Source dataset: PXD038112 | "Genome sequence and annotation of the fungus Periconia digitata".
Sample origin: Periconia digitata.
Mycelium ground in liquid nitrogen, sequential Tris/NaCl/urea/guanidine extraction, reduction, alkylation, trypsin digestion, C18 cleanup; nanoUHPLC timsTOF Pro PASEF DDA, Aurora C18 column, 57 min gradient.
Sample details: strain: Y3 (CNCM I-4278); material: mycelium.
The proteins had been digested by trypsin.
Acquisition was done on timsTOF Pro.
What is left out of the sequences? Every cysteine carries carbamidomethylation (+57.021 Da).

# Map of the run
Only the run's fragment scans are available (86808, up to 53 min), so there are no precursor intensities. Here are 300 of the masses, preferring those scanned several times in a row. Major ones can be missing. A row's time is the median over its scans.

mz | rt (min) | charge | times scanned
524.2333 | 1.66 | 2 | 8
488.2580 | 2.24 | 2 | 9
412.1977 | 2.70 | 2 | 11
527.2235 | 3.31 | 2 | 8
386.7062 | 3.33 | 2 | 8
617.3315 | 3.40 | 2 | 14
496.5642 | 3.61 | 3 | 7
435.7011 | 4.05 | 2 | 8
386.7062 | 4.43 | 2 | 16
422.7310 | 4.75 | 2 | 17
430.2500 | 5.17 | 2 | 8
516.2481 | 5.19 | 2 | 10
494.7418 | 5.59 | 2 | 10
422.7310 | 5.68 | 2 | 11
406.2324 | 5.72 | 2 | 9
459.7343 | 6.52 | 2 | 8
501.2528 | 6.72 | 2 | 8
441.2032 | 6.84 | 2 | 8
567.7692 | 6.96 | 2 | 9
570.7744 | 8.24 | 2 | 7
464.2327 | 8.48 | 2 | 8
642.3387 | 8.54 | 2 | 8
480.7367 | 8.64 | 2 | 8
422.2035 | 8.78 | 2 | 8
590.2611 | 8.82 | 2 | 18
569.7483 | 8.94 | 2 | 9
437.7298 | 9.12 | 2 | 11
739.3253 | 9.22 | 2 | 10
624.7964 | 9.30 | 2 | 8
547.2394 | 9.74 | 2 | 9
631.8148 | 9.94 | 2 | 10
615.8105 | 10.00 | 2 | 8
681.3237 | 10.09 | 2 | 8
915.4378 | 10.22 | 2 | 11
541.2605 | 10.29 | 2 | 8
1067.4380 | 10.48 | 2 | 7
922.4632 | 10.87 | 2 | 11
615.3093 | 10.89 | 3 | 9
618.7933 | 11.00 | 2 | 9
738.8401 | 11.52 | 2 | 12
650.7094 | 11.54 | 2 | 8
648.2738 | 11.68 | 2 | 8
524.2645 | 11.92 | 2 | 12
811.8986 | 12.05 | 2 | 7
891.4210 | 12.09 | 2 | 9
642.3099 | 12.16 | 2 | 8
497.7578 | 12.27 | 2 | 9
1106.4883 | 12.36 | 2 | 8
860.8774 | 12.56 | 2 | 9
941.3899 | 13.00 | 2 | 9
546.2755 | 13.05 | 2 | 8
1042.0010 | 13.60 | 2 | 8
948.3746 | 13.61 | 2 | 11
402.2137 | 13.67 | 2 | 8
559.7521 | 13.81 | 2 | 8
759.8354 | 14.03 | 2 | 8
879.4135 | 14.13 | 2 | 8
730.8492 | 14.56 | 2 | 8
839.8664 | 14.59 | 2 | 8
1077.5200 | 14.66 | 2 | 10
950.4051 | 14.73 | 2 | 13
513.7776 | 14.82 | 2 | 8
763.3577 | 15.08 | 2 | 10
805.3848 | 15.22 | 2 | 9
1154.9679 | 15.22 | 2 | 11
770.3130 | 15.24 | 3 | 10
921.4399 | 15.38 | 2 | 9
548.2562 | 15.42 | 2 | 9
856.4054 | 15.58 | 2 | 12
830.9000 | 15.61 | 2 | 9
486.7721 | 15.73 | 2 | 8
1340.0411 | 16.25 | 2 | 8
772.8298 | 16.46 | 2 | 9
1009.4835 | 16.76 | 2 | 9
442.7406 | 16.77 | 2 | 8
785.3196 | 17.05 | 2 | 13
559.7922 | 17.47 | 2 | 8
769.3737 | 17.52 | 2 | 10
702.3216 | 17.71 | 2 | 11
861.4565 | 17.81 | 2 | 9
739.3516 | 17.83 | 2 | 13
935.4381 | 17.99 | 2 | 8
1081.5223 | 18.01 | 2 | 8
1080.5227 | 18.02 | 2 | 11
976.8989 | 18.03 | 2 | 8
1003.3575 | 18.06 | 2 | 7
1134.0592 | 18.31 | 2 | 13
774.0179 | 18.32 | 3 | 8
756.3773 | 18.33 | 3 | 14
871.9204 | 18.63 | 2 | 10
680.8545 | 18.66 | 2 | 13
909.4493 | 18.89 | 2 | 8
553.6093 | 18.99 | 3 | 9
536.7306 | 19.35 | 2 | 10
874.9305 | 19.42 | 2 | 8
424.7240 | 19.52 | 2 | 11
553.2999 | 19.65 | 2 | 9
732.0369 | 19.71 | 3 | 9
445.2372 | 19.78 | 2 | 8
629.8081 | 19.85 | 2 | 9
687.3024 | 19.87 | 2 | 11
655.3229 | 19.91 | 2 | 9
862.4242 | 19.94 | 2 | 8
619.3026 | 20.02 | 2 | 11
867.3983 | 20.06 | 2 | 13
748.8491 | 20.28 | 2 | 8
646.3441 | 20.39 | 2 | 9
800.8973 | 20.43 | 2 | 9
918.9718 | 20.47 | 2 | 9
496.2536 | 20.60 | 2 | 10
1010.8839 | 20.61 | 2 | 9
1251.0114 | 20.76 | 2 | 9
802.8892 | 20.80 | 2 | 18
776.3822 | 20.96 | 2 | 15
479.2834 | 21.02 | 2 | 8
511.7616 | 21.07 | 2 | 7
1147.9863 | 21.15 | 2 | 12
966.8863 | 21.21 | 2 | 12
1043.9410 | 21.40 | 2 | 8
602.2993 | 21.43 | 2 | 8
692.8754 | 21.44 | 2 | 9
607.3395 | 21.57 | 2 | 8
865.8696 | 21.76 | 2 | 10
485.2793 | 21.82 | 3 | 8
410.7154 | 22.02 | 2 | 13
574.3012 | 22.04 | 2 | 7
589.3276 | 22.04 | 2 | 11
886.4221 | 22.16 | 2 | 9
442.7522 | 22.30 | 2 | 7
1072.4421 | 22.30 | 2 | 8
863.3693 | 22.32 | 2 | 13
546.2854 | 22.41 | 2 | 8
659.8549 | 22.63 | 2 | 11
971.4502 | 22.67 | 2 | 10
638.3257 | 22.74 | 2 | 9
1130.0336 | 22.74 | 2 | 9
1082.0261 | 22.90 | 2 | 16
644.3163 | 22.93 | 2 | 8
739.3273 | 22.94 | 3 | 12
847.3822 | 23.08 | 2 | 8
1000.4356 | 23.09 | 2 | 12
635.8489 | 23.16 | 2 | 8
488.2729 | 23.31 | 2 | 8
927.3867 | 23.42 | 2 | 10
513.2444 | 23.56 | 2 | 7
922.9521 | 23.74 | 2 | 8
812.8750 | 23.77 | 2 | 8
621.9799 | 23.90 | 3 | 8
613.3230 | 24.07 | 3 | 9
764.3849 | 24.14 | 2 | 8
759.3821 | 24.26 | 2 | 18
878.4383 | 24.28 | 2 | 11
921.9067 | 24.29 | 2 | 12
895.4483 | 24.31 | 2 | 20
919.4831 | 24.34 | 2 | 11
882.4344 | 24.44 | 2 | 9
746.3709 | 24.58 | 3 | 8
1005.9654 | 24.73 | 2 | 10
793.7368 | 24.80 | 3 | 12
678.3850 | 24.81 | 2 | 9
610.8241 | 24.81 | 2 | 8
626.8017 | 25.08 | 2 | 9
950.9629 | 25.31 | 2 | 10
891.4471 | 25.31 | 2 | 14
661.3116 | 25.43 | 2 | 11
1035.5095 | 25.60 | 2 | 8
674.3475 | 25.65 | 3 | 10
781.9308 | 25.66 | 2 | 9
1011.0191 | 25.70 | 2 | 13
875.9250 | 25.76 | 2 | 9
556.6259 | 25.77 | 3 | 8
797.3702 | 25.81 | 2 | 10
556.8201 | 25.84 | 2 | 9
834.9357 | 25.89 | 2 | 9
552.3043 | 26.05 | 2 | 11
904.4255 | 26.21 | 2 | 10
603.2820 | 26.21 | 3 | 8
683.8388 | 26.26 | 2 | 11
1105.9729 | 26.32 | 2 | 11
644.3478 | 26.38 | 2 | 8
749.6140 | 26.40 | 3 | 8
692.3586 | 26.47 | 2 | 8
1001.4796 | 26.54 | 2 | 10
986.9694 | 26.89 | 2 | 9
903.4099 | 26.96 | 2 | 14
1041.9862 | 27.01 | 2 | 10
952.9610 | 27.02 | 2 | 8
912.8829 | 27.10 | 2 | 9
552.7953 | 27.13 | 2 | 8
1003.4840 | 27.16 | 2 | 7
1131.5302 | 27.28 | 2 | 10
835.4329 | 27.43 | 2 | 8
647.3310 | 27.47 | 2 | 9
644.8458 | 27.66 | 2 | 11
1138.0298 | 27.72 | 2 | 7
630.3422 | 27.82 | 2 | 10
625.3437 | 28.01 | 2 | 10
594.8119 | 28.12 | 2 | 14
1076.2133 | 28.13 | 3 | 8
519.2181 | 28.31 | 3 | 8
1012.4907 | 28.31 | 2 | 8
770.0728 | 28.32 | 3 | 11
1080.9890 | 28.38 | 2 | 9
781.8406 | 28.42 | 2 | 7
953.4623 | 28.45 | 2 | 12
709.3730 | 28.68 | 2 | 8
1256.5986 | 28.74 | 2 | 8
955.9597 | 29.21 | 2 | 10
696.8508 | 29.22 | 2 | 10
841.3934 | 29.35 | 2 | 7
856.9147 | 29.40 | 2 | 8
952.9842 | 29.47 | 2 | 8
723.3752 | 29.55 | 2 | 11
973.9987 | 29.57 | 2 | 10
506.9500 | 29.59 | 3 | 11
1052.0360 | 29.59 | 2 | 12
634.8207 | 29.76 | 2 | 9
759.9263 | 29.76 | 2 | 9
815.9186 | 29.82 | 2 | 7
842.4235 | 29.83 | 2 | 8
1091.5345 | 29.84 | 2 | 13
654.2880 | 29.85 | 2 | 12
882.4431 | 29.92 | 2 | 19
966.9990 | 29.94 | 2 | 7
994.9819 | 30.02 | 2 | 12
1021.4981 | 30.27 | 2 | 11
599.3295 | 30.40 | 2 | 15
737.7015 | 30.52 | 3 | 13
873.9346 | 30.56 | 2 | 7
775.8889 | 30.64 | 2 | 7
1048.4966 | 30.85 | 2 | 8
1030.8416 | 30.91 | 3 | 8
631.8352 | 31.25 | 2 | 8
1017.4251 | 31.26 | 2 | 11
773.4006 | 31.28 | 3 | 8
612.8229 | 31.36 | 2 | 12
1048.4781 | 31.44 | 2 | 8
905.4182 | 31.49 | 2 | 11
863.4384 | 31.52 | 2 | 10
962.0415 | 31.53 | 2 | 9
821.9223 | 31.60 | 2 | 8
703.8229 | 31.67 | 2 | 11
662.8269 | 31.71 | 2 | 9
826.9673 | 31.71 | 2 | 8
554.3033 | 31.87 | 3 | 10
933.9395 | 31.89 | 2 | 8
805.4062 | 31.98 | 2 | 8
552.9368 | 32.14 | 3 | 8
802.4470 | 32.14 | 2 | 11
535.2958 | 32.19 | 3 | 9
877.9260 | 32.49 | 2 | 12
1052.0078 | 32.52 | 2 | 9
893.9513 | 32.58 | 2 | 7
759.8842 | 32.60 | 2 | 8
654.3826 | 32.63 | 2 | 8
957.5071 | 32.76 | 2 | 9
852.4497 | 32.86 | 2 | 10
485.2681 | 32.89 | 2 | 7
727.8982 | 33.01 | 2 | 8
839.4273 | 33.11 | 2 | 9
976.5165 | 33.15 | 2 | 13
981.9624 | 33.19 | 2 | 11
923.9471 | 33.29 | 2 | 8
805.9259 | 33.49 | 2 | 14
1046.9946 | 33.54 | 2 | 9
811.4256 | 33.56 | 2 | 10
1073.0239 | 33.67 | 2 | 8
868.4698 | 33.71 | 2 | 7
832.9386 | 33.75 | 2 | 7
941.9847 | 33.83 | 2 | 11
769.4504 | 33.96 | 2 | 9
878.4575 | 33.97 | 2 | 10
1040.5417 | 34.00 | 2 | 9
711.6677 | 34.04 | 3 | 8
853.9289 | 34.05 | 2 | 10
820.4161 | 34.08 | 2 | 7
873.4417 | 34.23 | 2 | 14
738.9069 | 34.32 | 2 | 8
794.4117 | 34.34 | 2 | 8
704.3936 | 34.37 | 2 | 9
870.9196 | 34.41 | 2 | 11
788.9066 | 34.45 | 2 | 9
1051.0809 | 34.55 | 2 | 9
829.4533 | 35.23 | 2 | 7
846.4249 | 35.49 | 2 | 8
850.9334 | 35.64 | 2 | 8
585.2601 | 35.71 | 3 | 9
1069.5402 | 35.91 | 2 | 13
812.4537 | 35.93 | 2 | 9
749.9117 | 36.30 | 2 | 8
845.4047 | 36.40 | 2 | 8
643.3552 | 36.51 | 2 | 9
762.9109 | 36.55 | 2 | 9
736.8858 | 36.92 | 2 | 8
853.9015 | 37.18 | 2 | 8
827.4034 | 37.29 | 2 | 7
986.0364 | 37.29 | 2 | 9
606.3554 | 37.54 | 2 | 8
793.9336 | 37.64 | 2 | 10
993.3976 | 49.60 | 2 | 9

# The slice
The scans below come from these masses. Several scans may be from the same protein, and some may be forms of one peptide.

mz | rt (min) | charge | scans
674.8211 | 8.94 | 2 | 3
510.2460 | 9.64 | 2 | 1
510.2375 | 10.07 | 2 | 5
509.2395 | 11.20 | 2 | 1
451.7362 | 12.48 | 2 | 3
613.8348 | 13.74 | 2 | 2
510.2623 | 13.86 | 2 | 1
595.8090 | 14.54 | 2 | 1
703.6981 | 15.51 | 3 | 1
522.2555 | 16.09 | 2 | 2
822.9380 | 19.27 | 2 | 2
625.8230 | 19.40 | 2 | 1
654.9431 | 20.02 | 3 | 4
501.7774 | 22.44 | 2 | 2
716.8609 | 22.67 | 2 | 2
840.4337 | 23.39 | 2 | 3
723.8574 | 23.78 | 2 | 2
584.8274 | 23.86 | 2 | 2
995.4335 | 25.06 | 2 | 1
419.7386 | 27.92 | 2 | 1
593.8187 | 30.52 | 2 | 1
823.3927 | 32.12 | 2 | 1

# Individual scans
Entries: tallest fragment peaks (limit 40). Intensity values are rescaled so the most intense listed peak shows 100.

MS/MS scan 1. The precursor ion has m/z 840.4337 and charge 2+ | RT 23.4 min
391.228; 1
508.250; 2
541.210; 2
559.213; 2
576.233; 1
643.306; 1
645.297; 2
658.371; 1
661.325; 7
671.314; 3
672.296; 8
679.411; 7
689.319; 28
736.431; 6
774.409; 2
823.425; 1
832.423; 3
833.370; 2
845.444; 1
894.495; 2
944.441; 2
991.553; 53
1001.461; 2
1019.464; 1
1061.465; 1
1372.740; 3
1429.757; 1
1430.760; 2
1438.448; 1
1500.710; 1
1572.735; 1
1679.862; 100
Top hit: YSGGPNIPSAGPPPVAAK (0.90)
Labelled peaks:
ion	m/z
int. PPPV	391.228
b6-NH3	559.213
b6	576.233
y14^2+	658.371
a7	661.325
b7-H2O	671.314
b7-NH3	672.296
y7	679.411
b7	689.319
y8	736.431
y10	894.495
b10	944.441
y11	991.553
b11	1001.461
y15	1372.740
y16	1429.757
precursor	1679.862

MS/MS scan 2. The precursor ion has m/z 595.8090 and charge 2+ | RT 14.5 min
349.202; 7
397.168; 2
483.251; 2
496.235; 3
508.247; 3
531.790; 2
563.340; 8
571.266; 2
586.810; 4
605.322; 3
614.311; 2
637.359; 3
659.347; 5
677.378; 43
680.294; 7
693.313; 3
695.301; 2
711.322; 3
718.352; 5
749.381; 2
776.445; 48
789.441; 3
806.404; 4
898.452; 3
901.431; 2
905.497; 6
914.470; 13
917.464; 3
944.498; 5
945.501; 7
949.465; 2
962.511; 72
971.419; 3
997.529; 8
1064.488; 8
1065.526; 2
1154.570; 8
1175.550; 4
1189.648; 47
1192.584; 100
Top hit: EVGEVNTITTK (0.99)
Labelled peaks:
ion	m/z
y3	349.202
b4-H2O	397.168
b5-H2O	496.235
y5	563.340
precursor-H2O^2+	586.810
y6	677.378
b7-H2O	711.322
y7	776.445
y8	905.497
y9-H2O	944.498
y9-NH3	945.501
y9	962.511

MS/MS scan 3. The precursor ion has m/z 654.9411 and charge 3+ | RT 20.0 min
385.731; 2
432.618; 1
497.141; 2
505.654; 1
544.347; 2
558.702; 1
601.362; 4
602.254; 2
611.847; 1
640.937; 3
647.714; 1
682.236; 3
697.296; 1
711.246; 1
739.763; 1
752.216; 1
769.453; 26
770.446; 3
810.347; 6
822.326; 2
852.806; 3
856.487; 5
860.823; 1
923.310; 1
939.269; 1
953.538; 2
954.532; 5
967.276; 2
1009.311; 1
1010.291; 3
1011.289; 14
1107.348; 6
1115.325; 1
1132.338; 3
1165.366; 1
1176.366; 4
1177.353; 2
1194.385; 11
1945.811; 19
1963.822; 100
Top hit: TGGEPQEEEPSPAGGVGALK with an iron(III) ion in place of three protons (+52.911 Da) (unlocalised) (0.40)
Labelled peaks:
ion	m/z
y6	544.347
y7	601.362
y18^3+	602.254
y14^2+	697.296
b7	752.216
y9	769.453
y10	856.487
y11	953.538
b9	1010.291
b10	1107.348
b11-H2O	1176.366
b11-NH3	1177.353
b11	1194.385

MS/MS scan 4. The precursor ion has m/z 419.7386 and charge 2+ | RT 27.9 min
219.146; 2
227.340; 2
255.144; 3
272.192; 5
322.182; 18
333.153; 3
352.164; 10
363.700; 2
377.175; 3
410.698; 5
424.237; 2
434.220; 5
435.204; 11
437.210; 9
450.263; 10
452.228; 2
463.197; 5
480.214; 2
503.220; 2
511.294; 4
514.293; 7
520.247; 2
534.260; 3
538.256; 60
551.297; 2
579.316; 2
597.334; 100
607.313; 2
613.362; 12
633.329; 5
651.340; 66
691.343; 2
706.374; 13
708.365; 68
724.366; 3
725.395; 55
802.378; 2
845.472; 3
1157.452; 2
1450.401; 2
Top hit: IQFGFVK (0.30)
Labelled peaks:
ion	m/z
int. QFG	333.153
int. FGF	352.164
y4	450.263
y5	597.334
y6-NH3	708.365
y6	725.395

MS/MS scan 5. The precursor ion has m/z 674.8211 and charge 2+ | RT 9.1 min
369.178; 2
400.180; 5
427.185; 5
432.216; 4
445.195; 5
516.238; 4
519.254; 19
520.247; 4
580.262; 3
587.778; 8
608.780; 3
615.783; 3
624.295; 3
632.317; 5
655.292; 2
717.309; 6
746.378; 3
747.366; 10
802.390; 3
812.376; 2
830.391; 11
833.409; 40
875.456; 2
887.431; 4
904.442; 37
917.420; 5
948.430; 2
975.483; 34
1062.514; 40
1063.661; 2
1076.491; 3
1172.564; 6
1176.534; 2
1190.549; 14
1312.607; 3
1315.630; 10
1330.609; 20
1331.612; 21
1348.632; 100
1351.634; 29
Top hit: TGQSAASNLSEQR (0.99)
Labelled peaks:
ion	m/z
b5-H2O	427.185
y3	432.216
b5	445.195
b6	516.238
y4	519.254
y12-NH3^2+	615.783
y12^2+	624.295
b8	717.309
y6	746.378
b9-H2O	812.376
b9	830.391
y7	833.409
y8-NH3	887.431
y8	904.442
b10	917.420
y9	975.483
y10	1062.514
y11-H2O	1172.564
y11	1190.549
precursor	1348.632

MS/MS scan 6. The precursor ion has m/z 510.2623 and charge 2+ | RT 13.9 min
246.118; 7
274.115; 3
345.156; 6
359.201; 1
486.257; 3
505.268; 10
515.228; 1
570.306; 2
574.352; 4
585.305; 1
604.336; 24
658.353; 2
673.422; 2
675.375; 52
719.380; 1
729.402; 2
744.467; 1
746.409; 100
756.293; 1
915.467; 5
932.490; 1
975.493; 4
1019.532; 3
Top hit: SWAAVQTTR (0.99)
Labelled peaks:
ion	m/z
a2	246.118
b2	274.115
b3	345.156
y3-H2O	359.201
y4	505.268
y5	604.336
y6-NH3	658.353
y6	675.375
y7	746.409
y8-NH3	915.467
y8	932.490

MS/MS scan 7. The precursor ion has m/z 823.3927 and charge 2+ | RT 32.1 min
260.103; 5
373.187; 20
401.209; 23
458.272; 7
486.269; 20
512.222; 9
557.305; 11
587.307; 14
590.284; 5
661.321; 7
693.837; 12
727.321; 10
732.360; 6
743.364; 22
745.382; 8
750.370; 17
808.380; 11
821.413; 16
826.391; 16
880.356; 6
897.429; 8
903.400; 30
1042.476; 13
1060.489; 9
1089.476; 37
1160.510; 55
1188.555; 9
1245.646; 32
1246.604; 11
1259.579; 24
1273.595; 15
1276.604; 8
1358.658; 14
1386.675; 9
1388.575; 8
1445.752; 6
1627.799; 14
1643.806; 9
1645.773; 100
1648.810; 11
Top hit: CVLIAWCGEGVPER (0.99)
Labelled peaks:
ion	m/z
b2	260.103
b3	373.187
y3	401.209
a4	458.272
b4	486.269
b5	557.305
y12^2+	693.837
y7	743.364
y8	903.400
b9	1089.476
y10	1160.510
y11	1273.595
y12	1386.675
precursor	1645.773

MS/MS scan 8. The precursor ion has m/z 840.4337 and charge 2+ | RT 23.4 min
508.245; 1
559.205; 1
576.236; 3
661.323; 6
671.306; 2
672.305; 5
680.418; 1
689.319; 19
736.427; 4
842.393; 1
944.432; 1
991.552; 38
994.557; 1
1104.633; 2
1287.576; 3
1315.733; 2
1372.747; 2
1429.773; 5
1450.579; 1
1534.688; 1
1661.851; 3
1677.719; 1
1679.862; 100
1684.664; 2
Same precursor as scan 1 and at about the same time. Shared peaks include that scan's b6, b7, b10, y8, y11, y15 and y16.
Top hit: YSGGPNIPSAGPPPVAAK (0.90)
Labelled peaks:
ion	m/z
b6-NH3	559.205
b6	576.236
a7	661.323
b7-H2O	671.306
b7-NH3	672.305
b7	689.319
y8	736.427
b10	944.432
y11	991.552
y12	1104.633
y14	1315.733
y15	1372.747
y16	1429.773
precursor	1679.862

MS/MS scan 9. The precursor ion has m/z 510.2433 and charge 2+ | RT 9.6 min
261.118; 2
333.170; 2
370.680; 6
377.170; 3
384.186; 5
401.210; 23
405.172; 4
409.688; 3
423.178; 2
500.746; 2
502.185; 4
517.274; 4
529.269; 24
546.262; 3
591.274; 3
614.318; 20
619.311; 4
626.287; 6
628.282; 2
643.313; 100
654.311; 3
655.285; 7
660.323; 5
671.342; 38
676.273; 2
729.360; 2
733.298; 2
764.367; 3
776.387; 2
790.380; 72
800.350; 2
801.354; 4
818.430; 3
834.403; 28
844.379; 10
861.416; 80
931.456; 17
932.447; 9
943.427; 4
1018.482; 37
Top hit: SAAFNQPER (0.99)
Labelled peaks:
ion	m/z
y3-NH3	384.186
y3	401.210
y4	529.269
y5-NH3	626.287
y5	643.313
y6	790.380
y7-NH3	844.379
y7	861.416
y8	932.447

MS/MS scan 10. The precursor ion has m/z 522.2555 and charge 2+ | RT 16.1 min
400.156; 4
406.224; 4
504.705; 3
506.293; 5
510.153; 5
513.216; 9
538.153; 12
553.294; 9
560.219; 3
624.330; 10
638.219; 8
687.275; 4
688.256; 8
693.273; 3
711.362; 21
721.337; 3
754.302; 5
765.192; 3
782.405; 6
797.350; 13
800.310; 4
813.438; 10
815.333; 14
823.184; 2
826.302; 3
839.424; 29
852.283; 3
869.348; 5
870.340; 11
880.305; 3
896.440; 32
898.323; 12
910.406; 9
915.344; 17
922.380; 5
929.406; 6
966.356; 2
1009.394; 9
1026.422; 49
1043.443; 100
Top hit: FGGASAFTGTK (0.99)
Labelled peaks:
ion	m/z
y4	406.224
y5	553.294
y6	624.330
y7	711.362
y8	782.405
y9	839.424
y10	896.440

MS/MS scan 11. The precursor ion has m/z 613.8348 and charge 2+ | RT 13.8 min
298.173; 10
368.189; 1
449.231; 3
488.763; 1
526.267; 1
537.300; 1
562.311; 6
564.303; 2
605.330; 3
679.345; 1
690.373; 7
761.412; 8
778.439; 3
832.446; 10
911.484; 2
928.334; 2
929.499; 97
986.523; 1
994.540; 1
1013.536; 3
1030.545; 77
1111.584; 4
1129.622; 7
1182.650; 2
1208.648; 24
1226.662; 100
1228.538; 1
Top hit: PVTPAAQIGSASK (0.99)
Labelled peaks:
ion	m/z
b3	298.173
int. PAAQ	368.189
y5	449.231
b6	537.300
y6	562.311
precursor-NH3^2+	605.330
y7	690.373
y8	761.412
b8	778.439
y9	832.446
y10-H2O	911.484
y10	929.499
y11	1030.545
y12	1129.622
precursor	1226.662

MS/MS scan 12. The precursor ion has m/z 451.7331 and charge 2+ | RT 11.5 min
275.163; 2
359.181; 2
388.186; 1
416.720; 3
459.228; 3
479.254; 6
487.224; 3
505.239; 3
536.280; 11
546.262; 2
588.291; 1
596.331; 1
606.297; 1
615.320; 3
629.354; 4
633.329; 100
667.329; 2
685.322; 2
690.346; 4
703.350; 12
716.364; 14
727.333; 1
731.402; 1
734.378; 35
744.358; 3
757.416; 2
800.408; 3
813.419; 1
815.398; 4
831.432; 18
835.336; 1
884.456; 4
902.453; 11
Top hit: APTPGGFGAK (0.99)
Labelled peaks:
ion	m/z
y8-NH3^2+	359.181
y5	479.254
int. PGGFGA	487.224
y6	536.280
y7	633.329
b8-H2O	667.329
b8	685.322
y8-H2O	716.364
y8	734.378
y9-H2O	813.419
y9	831.432

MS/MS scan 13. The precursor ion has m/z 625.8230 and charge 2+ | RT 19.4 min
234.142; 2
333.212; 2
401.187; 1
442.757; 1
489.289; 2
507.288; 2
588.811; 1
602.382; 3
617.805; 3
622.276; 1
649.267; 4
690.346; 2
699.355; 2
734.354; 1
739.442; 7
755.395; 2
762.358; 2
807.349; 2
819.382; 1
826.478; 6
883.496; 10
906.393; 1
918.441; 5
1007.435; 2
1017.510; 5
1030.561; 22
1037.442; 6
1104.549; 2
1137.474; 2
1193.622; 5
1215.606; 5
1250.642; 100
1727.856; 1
Top hit: GYFGSHLGVVSK (0.99)
Labelled peaks:
ion	m/z
y2	234.142
y3	333.212
b8-H2O^2+	401.187
y11-NH3^2+	588.811
y6	602.382
b6	649.267
a7	734.354
y7	739.442
b7	762.358
b8	819.382
y8	826.478
y9	883.496
b9	918.441
b10	1017.510
y10	1030.561
b11	1104.549
y11	1193.622
precursor	1250.642

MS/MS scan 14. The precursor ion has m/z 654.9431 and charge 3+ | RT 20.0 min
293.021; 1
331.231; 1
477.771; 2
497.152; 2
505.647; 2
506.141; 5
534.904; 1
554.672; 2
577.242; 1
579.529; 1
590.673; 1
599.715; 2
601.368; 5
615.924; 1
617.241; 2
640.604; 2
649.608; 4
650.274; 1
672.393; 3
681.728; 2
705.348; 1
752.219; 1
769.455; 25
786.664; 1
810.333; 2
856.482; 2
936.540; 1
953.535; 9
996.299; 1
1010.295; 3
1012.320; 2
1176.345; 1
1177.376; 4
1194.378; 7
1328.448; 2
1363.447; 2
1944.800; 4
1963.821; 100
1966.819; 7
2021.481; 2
Top hit: TGGEPQEEEPSPAGGVGALK with an iron(III) ion in place of three protons (+52.911 Da) (unlocalised) (0.40)
Labelled peaks:
ion	m/z
y3	331.231
y7	601.368
y8	672.393
b7	752.219
y9	769.455
y10	856.482
y11	953.535
b9	1010.295
b11-H2O	1176.345
b11	1194.378

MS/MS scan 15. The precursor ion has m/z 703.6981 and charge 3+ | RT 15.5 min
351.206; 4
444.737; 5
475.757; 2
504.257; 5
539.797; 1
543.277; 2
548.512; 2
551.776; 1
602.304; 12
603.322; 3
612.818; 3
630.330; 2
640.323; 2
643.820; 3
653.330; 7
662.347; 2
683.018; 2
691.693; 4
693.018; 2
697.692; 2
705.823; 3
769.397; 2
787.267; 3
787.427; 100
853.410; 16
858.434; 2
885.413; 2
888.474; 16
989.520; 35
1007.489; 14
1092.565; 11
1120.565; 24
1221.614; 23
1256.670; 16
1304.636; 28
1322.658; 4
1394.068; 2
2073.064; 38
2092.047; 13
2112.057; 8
Top hit: AAQGHTVTSPGITTPSVQTQK (0.90)
Labelled peaks:
ion	m/z
y8^2+	444.737
b12-H2O^2+	551.776
b13-H2O^2+	602.304
precursor-H2O^3+	697.692
y7	787.427
b9	853.410
b18-H2O^2+	858.434
y8	888.474
y9	989.520
b11	1007.489
a12	1092.565
b12	1120.565
b13	1221.614
y12	1256.670
b14-H2O	1304.636
b14	1322.658

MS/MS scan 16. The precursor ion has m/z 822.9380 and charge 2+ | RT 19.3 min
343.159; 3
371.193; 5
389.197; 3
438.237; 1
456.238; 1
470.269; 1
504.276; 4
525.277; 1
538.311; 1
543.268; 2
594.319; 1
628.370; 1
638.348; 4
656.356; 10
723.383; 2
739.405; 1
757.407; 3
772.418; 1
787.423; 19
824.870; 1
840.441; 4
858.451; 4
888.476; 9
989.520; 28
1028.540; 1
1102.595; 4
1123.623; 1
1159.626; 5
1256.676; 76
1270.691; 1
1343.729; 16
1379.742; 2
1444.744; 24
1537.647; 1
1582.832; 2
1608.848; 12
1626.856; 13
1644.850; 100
Compared with scan 15, this peptide measures about 464.21 Da lighter. Shared peaks include scan 15's y7, y8, y9 and y12. Moved by the same mass: that scan's b9 to 389.197 (b4 here), b11 to 543.268 (b6 here), b12 to 656.356 (b7 here), b13 to 757.407 (b8 here), b14 to 858.451 (b9 here).
Top hit: TVTSPGITTPSVQTQK (0.99)
Labelled peaks:
ion	m/z
int. TSPG	343.159
b4-H2O	371.193
b4	389.197
y4	504.276
b6	543.268
b7-H2O	638.348
b7	656.356
b8-H2O	739.405
b8	757.407
y15^2+	772.418
y7	787.423
b9-H2O	840.441
b9	858.451
y8	888.476
y9	989.520
y10	1102.595
y11	1159.626
y12	1256.676
y13	1343.729
y14	1444.744

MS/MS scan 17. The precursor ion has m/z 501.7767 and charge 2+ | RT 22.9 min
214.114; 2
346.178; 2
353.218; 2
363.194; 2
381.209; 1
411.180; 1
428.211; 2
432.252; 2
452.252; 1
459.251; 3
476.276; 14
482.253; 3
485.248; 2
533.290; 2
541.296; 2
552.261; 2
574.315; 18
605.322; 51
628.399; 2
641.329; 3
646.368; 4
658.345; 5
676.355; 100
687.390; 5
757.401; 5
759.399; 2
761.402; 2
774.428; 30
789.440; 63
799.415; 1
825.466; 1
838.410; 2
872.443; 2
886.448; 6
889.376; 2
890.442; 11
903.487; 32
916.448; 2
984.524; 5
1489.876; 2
Top hit: VNIAELTSR (0.99)
Labelled peaks:
ion	m/z
b2	214.114
y3-NH3	346.178
y3	363.194
b4-NH3	381.209
int. NIAE	428.211
y8^2+	452.252
y4-NH3	459.251
y4	476.276
y5	605.322
y6-H2O	658.345
y6	676.355
y7	789.440
y8-NH3	886.448
y8	903.487

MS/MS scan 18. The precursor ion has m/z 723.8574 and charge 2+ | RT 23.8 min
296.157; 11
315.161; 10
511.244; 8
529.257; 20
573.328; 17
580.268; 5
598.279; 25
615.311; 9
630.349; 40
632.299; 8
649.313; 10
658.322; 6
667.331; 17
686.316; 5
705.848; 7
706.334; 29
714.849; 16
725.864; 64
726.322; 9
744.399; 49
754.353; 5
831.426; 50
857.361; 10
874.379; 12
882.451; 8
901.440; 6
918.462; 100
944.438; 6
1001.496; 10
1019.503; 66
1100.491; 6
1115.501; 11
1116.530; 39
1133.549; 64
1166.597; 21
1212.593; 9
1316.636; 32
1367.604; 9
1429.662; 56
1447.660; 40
Top hit: [+42.0106]-ASLNTSSNGPSITR (0.99)
Labelled peaks:
ion	m/z
b3-H2O	296.157
int. SLN	315.161
b5-H2O	511.244
b5	529.257
y5	573.328
b6-H2O	598.279
y12-NH3^2+	615.311
y6	630.349
y13-H2O^2+	658.322
y13^2+	667.331
precursor-H2O^2+	714.849
y7	744.399
y8	831.426
b9-NH3	857.361
b9	874.379
y9-NH3	901.440
y9	918.462
y10-H2O	1001.496
y10	1019.503
y11-NH3	1116.530
y11	1133.549
y13-NH3	1316.636

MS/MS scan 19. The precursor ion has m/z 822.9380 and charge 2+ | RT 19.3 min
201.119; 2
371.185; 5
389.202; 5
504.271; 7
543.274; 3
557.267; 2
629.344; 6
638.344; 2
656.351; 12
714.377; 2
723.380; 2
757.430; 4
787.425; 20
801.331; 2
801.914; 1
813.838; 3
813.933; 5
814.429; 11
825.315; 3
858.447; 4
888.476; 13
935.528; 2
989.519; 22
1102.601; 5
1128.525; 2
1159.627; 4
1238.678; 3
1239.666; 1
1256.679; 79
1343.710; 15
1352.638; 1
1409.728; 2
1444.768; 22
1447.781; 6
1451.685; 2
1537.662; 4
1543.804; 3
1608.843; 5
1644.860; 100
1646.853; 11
The same precursor as scan 16 and at about the same time. Shared peaks include that scan's y7, y8, y9, y10, y11, y12, y13 and y14.
Top hit: TVTSPGITTPSVQTQK (0.99)
Labelled peaks:
ion	m/z
b2	201.119
b4-H2O	371.185
b4	389.202
y4	504.271
b6	543.274
b7-H2O	638.344
b7	656.351
y14-NH3^2+	714.377
y7	787.425
precursor-H2O^2+	813.933
precursor-NH3^2+	814.429
b9	858.447
y8	888.476
y9	989.519
y10	1102.601
y11	1159.627
y12-H2O	1238.678
y12-NH3	1239.666
y12	1256.679
y13	1343.710
y14	1444.768
y15	1543.804
precursor	1644.860

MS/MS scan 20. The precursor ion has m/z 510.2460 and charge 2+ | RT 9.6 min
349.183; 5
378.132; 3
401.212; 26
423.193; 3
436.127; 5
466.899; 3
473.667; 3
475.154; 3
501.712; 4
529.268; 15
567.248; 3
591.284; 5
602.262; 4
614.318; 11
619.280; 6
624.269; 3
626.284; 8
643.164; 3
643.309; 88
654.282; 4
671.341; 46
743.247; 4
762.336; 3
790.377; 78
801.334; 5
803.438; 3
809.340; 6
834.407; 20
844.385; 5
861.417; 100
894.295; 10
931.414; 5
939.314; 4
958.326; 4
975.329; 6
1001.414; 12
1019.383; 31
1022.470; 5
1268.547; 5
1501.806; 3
Same precursor as scan 9 and at about the same time. Shared peaks include that scan's y3, y4, y5, y6 and y7.
Top hit: SAAFNQPER (0.99)
Labelled peaks:
ion	m/z
y3	401.212
y4	529.268
a6	591.284
b6	619.280
y5-NH3	626.284
y5	643.309
y6	790.377
y7-NH3	844.385
y7	861.417

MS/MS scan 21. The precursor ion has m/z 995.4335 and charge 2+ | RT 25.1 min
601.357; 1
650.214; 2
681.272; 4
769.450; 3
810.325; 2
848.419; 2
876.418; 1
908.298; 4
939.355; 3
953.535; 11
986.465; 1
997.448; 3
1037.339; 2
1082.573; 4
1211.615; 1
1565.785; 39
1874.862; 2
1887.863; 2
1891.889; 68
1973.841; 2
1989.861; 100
Top hit: T[+79.9663]GGEPQEEEPSPAGGVGALK (0.90)
Labelled peaks:
ion	m/z
y7	601.357
b6	650.214
b7-H3PO4	681.272
y9	769.450
b8-H3PO4	810.325
y18^2+	876.418
b8	908.298
b9-H3PO4	939.355
y11	953.535
b9	1037.339
y12	1082.573
y13	1211.615
precursor	1989.861

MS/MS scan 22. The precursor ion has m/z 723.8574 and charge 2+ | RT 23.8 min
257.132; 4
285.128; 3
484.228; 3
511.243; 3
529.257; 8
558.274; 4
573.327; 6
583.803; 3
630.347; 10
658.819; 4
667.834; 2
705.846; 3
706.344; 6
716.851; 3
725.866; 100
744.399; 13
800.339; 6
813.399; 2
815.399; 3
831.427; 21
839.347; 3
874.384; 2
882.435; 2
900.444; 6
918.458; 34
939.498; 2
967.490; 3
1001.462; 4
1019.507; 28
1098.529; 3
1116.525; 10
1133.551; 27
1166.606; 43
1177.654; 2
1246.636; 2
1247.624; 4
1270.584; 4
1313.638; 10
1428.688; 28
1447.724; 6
Same precursor as scan 18 and at about the same time. Shared peaks include scan 18's b9, y5, y6, y7, y8, y9, y10 and y11.
Top hit: [+42.0106]-ASLNTSSNGPSITR (0.99)
Labelled peaks:
ion	m/z
b5-H2O	511.243
b5	529.257
y11-H2O^2+	558.274
y5	573.327
y6	630.347
y13-NH3^2+	658.819
y7	744.399
b8-NH3	800.339
y8	831.427
b9	874.384
y9-H2O	900.444
y9	918.458
y10	1019.507
y11-NH3	1116.525
y11	1133.551
y12	1246.636

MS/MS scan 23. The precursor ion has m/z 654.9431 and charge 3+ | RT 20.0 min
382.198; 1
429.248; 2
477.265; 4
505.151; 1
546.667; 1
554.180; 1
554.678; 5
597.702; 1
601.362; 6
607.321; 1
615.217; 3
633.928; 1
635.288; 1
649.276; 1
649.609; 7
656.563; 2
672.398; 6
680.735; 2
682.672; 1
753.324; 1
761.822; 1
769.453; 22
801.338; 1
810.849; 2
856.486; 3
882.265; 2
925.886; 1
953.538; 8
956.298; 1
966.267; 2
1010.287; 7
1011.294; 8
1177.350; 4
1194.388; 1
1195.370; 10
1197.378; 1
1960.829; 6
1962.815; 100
Top hit: TGGEPQEEEPSPAGGVGALK + an iron(III) ion in place of three protons (+52.911 Da) (site open) (0.40)
Labelled peaks:
ion	m/z
y11^2+	477.265
y7	601.362
precursor-NH3^3+	649.276
y8	672.398
y9	769.453
y10	856.486
y11	953.538
b9	1010.287
b9 isotope	1011.294
b11-NH3	1177.350
b11	1194.388
precursor	1962.815

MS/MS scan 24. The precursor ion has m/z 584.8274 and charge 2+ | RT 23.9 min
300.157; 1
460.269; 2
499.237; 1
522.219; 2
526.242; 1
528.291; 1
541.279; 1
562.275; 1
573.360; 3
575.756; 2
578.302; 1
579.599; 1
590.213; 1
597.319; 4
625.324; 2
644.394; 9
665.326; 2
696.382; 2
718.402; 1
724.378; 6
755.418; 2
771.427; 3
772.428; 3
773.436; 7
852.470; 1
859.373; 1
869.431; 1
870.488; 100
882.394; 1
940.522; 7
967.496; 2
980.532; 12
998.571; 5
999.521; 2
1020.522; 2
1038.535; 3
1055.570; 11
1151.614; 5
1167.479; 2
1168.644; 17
Top hit: IGQPEALDVVK (0.99)
Labelled peaks:
ion	m/z
y4	460.269
y10^2+	528.291
y5	573.360
y6	644.394
y7-H2O	755.418
y7	773.436
y8-H2O	852.470
y8	870.488
y9-H2O	980.532
y10-NH3	1038.535
y10	1055.570

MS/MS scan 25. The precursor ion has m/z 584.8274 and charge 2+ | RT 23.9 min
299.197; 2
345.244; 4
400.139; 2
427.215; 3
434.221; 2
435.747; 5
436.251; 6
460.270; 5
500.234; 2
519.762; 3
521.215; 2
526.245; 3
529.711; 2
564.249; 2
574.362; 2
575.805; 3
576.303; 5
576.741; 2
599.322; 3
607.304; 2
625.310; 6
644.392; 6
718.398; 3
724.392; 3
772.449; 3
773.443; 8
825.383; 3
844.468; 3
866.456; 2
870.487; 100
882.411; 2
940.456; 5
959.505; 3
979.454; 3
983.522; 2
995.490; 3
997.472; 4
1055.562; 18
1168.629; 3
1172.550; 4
The same precursor as scan 24 and at about the same time. The peaks in common include that scan's y4, y6, y7, y8 and y10.
Top hit: IGQPEALDVVK (0.99)
Labelled peaks:
ion	m/z
y3	345.244
y8^2+	435.747
y4	460.270
int. PEALD	526.245
int. PEALDV	625.310
y6	644.392
y7	773.443
y8	870.487
y10	1055.562

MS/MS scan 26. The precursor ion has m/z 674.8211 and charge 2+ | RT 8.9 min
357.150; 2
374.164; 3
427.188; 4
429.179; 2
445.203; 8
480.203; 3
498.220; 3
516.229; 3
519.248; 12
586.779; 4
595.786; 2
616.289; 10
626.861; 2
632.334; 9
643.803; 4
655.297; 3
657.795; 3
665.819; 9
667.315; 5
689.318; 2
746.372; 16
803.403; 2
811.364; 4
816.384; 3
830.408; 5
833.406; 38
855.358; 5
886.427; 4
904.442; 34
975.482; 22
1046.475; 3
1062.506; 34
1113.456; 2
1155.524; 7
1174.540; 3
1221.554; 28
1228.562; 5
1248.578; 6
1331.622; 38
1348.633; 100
The same precursor as scan 5 and at about the same time. Recurring here: that scan's b6, b9, y4, y6, y7, y8, y9 and y10.
Top hit: TGQSAASNLSEQR (0.99)
Labelled peaks:
ion	m/z
b4	374.164
b5-H2O	427.188
b5	445.203
b6-H2O	498.220
b6	516.229
y4	519.248
y11-H2O^2+	586.779
y11^2+	595.786
y5	632.334
precursor-H2O^2+	665.819
y6	746.372
y7-NH3	816.384
b9	830.408
y7	833.406
y8-H2O	886.427
y8	904.442
y9	975.482
b11	1046.475
y10	1062.506
b12	1174.540
precursor	1348.633

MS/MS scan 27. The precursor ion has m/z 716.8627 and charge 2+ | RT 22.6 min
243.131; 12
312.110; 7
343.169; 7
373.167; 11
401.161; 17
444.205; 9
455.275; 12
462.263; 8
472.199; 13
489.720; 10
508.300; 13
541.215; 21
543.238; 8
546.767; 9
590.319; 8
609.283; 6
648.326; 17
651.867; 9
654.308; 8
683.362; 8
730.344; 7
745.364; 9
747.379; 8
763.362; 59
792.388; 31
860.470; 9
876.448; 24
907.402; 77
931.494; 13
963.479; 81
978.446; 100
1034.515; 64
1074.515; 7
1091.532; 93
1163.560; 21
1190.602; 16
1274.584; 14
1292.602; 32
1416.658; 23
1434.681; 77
Top hit: ELVLADDSQTSVR (0.99)
Labelled peaks:
ion	m/z
b2	243.131
b4	455.275
y4	462.263
y9^2+	489.720
b5-H2O	508.300
y5	590.319
y7	792.388
y8	907.402
y9	978.446
y10-NH3	1074.515
y10	1091.532
y11	1190.602
Likely also present: AAEEASIDCELVK/2 at m/z 717.84, with b4 401.161, b5 472.199, y6 763.362, y7 876.448, y8 963.479, y9 1034.515

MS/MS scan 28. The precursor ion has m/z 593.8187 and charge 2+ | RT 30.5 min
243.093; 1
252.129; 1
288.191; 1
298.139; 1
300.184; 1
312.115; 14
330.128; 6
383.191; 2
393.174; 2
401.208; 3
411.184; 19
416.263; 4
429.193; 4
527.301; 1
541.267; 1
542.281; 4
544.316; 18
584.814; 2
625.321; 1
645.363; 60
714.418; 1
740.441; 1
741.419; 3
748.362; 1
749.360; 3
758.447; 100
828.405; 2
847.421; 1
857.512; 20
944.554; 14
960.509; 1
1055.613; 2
Top hit: [+42.0106]-AESVITQGAIR (0.99)
Labelled peaks:
ion	m/z
b2	243.093
b3-H2O	312.115
b3	330.128
b4-H2O	411.184
y4	416.263
b4	429.193
y5-NH3	527.301
b5	542.281
y5	544.316
precursor-H2O^2+	584.814
b6-H2O	625.321
y6	645.363
y7-H2O	740.441
y7-NH3	741.419
y7	758.447
b8	828.405
y8	857.512
y9	944.554

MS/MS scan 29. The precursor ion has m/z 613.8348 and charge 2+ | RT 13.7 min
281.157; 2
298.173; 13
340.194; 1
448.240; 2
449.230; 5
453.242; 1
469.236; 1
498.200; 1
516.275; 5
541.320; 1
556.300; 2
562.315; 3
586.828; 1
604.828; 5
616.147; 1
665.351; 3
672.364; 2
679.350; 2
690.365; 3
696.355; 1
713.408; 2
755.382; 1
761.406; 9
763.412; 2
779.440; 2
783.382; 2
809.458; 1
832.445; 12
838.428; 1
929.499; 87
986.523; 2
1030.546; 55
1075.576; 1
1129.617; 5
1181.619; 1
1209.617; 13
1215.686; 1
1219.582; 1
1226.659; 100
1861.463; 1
Same precursor as scan 11 and at about the same time. The peaks in common include scan 11's y5, y6, y7, y8, y9, y10, y11 and y12.
Top hit: PVTPAAQIGSASK (0.99)
Labelled peaks:
ion	m/z
b3	298.173
y5	449.230
y12-H2O^2+	556.300
y6	562.315
precursor-H2O^2+	604.828
b7	665.351
y7-H2O	672.364
y7	690.365
y8	761.406
y9	832.445
y10	929.499
y11	1030.546
y12	1129.617
precursor	1226.659

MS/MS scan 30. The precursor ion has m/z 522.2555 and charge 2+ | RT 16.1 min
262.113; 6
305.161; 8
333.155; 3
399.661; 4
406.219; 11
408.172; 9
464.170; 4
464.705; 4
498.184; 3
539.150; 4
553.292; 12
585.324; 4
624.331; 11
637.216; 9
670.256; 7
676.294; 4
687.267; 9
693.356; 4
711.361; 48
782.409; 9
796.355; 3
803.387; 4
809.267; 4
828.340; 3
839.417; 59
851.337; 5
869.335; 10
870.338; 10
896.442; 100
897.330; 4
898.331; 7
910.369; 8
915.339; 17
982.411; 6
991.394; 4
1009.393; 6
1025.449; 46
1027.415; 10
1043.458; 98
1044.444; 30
The same precursor as scan 10 and at about the same time. The peaks in common include scan 10's y5, y6, y7, y8, y9 and y10.
Top hit: FGGASAFTGTK (0.99)
Labelled peaks:
ion	m/z
b3	262.113
a4	305.161
b4	333.155
y5	553.292
y6	624.331
y7-H2O	693.356
y7	711.361
y8	782.409
b9	796.355
y9	839.417
y10	896.442

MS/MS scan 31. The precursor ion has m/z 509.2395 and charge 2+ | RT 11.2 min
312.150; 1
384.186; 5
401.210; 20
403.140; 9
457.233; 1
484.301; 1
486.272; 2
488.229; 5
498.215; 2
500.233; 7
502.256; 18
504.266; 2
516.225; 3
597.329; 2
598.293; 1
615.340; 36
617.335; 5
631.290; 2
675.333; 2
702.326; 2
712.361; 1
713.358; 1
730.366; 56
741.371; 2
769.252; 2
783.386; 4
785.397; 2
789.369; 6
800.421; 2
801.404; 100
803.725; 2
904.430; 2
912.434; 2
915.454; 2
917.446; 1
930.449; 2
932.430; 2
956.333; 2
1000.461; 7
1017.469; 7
Top hit: SEADLTPER (0.99)
Labelled peaks:
ion	m/z
y3-NH3	384.186
y3	401.210
b4	403.140
a5	488.229
b5-H2O	498.215
precursor-H2O^2+	500.233
y4	502.256
b5	516.225
y5-H2O	597.329
y5	615.340
y6-H2O	712.361
y6	730.366
y7-H2O	783.386
y7	801.404
y8-H2O	912.434
y8	930.449
precursor	1017.469

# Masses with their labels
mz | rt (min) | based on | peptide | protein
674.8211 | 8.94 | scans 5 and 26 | TGQSAASNLSEQR | Actin binding protein (A0A9W4XHU7)
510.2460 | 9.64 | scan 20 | SAAFNQPER | Actin binding protein (A0A9W4XHU7)
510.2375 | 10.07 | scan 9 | SAAFNQPER | Actin binding protein (A0A9W4XHU7)
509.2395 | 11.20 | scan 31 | SEADLTPER | Actin binding protein (A0A9W4XHU7)
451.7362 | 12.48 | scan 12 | APTPGGFGAK | Actin binding protein (A0A9W4XHU7)
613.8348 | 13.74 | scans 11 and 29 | PVTPAAQIGSASK | Actin binding protein (A0A9W4XHU7)
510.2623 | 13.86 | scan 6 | SWAAVQTTR | Actin binding protein (A0A9W4XHU7)
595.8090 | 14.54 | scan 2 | EVGEVNTITTK | Replication protein A subunit (A0A9W4UHV7)
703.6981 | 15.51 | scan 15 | AAQGHTVTSPGITTPSVQTQK | Actin binding protein (A0A9W4XHU7)
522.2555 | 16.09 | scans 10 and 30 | FGGASAFTGTK | Actin binding protein (A0A9W4XHU7)
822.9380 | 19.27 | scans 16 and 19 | TVTSPGITTPSVQTQK | Actin binding protein (A0A9W4XHU7)
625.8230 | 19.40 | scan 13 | GYFGSHLGVVSK | Actin binding protein (A0A9W4XHU7)
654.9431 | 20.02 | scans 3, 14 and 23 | TGGEPQEEEPSPAGGVGALK and an iron(III) ion in place of three protons (+52.911 Da), position not fixed by the fragments (only a guess) | Actin binding protein (A0A9W4XHU7), if the peptide is right
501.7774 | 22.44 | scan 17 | VNIAELTSR | Actin binding protein (A0A9W4XHU7)
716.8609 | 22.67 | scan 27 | ELVLADDSQTSVR | Replication protein A subunit (A0A9W4UHV7)
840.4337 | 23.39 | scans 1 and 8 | YSGGPNIPSAGPPPVAAK | Actin binding protein (A0A9W4XHU7)
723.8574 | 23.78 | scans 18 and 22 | [+42.0106]-ASLNTSSNGPSITR | Actin binding protein (A0A9W4XHU7)
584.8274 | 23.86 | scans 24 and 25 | IGQPEALDVVK | Replication protein A subunit (A0A9W4UHV7)
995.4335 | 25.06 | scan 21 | T[+79.9663]GGEPQEEEPSPAGGVGALK | Actin binding protein (A0A9W4XHU7)
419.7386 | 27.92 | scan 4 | IQFGFVK (only a guess) | Actin binding protein (A0A9W4XHU7), if the peptide is right
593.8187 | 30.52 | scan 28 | [+42.0106]-AESVITQGAIR | Replication protein A subunit (A0A9W4UHV7)
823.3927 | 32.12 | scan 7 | CVLIAWCGEGVPER | Actin binding protein (A0A9W4XHU7)

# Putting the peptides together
- Scans 1, 5, 6, 7, 8, 9, 10, 11, 12, 13, 15, 16, 17, 18, 19, 20, 21, 22, 26, 29, 30 and 31: 15 peptides of Actin binding protein (PDIGIT_LOCUS5228, A0A9W4XHU7). These scans cover residues 2-15, 101-114, 117-128, 141-149, 162-179, 239-247, 350-358, 371-404, 423-443 and 457-498 of its 819 residues. Scans 3, 4, 14 and 23 may belong here too.
- Scans 2, 24, 25, 27 and 28: 4 peptides of Replication protein A subunit (PDIGIT_LOCUS8248, A0A9W4UHV7). These scans cover residues 2-12, 113-123, 314-324 and 333-345 of its 616 residues.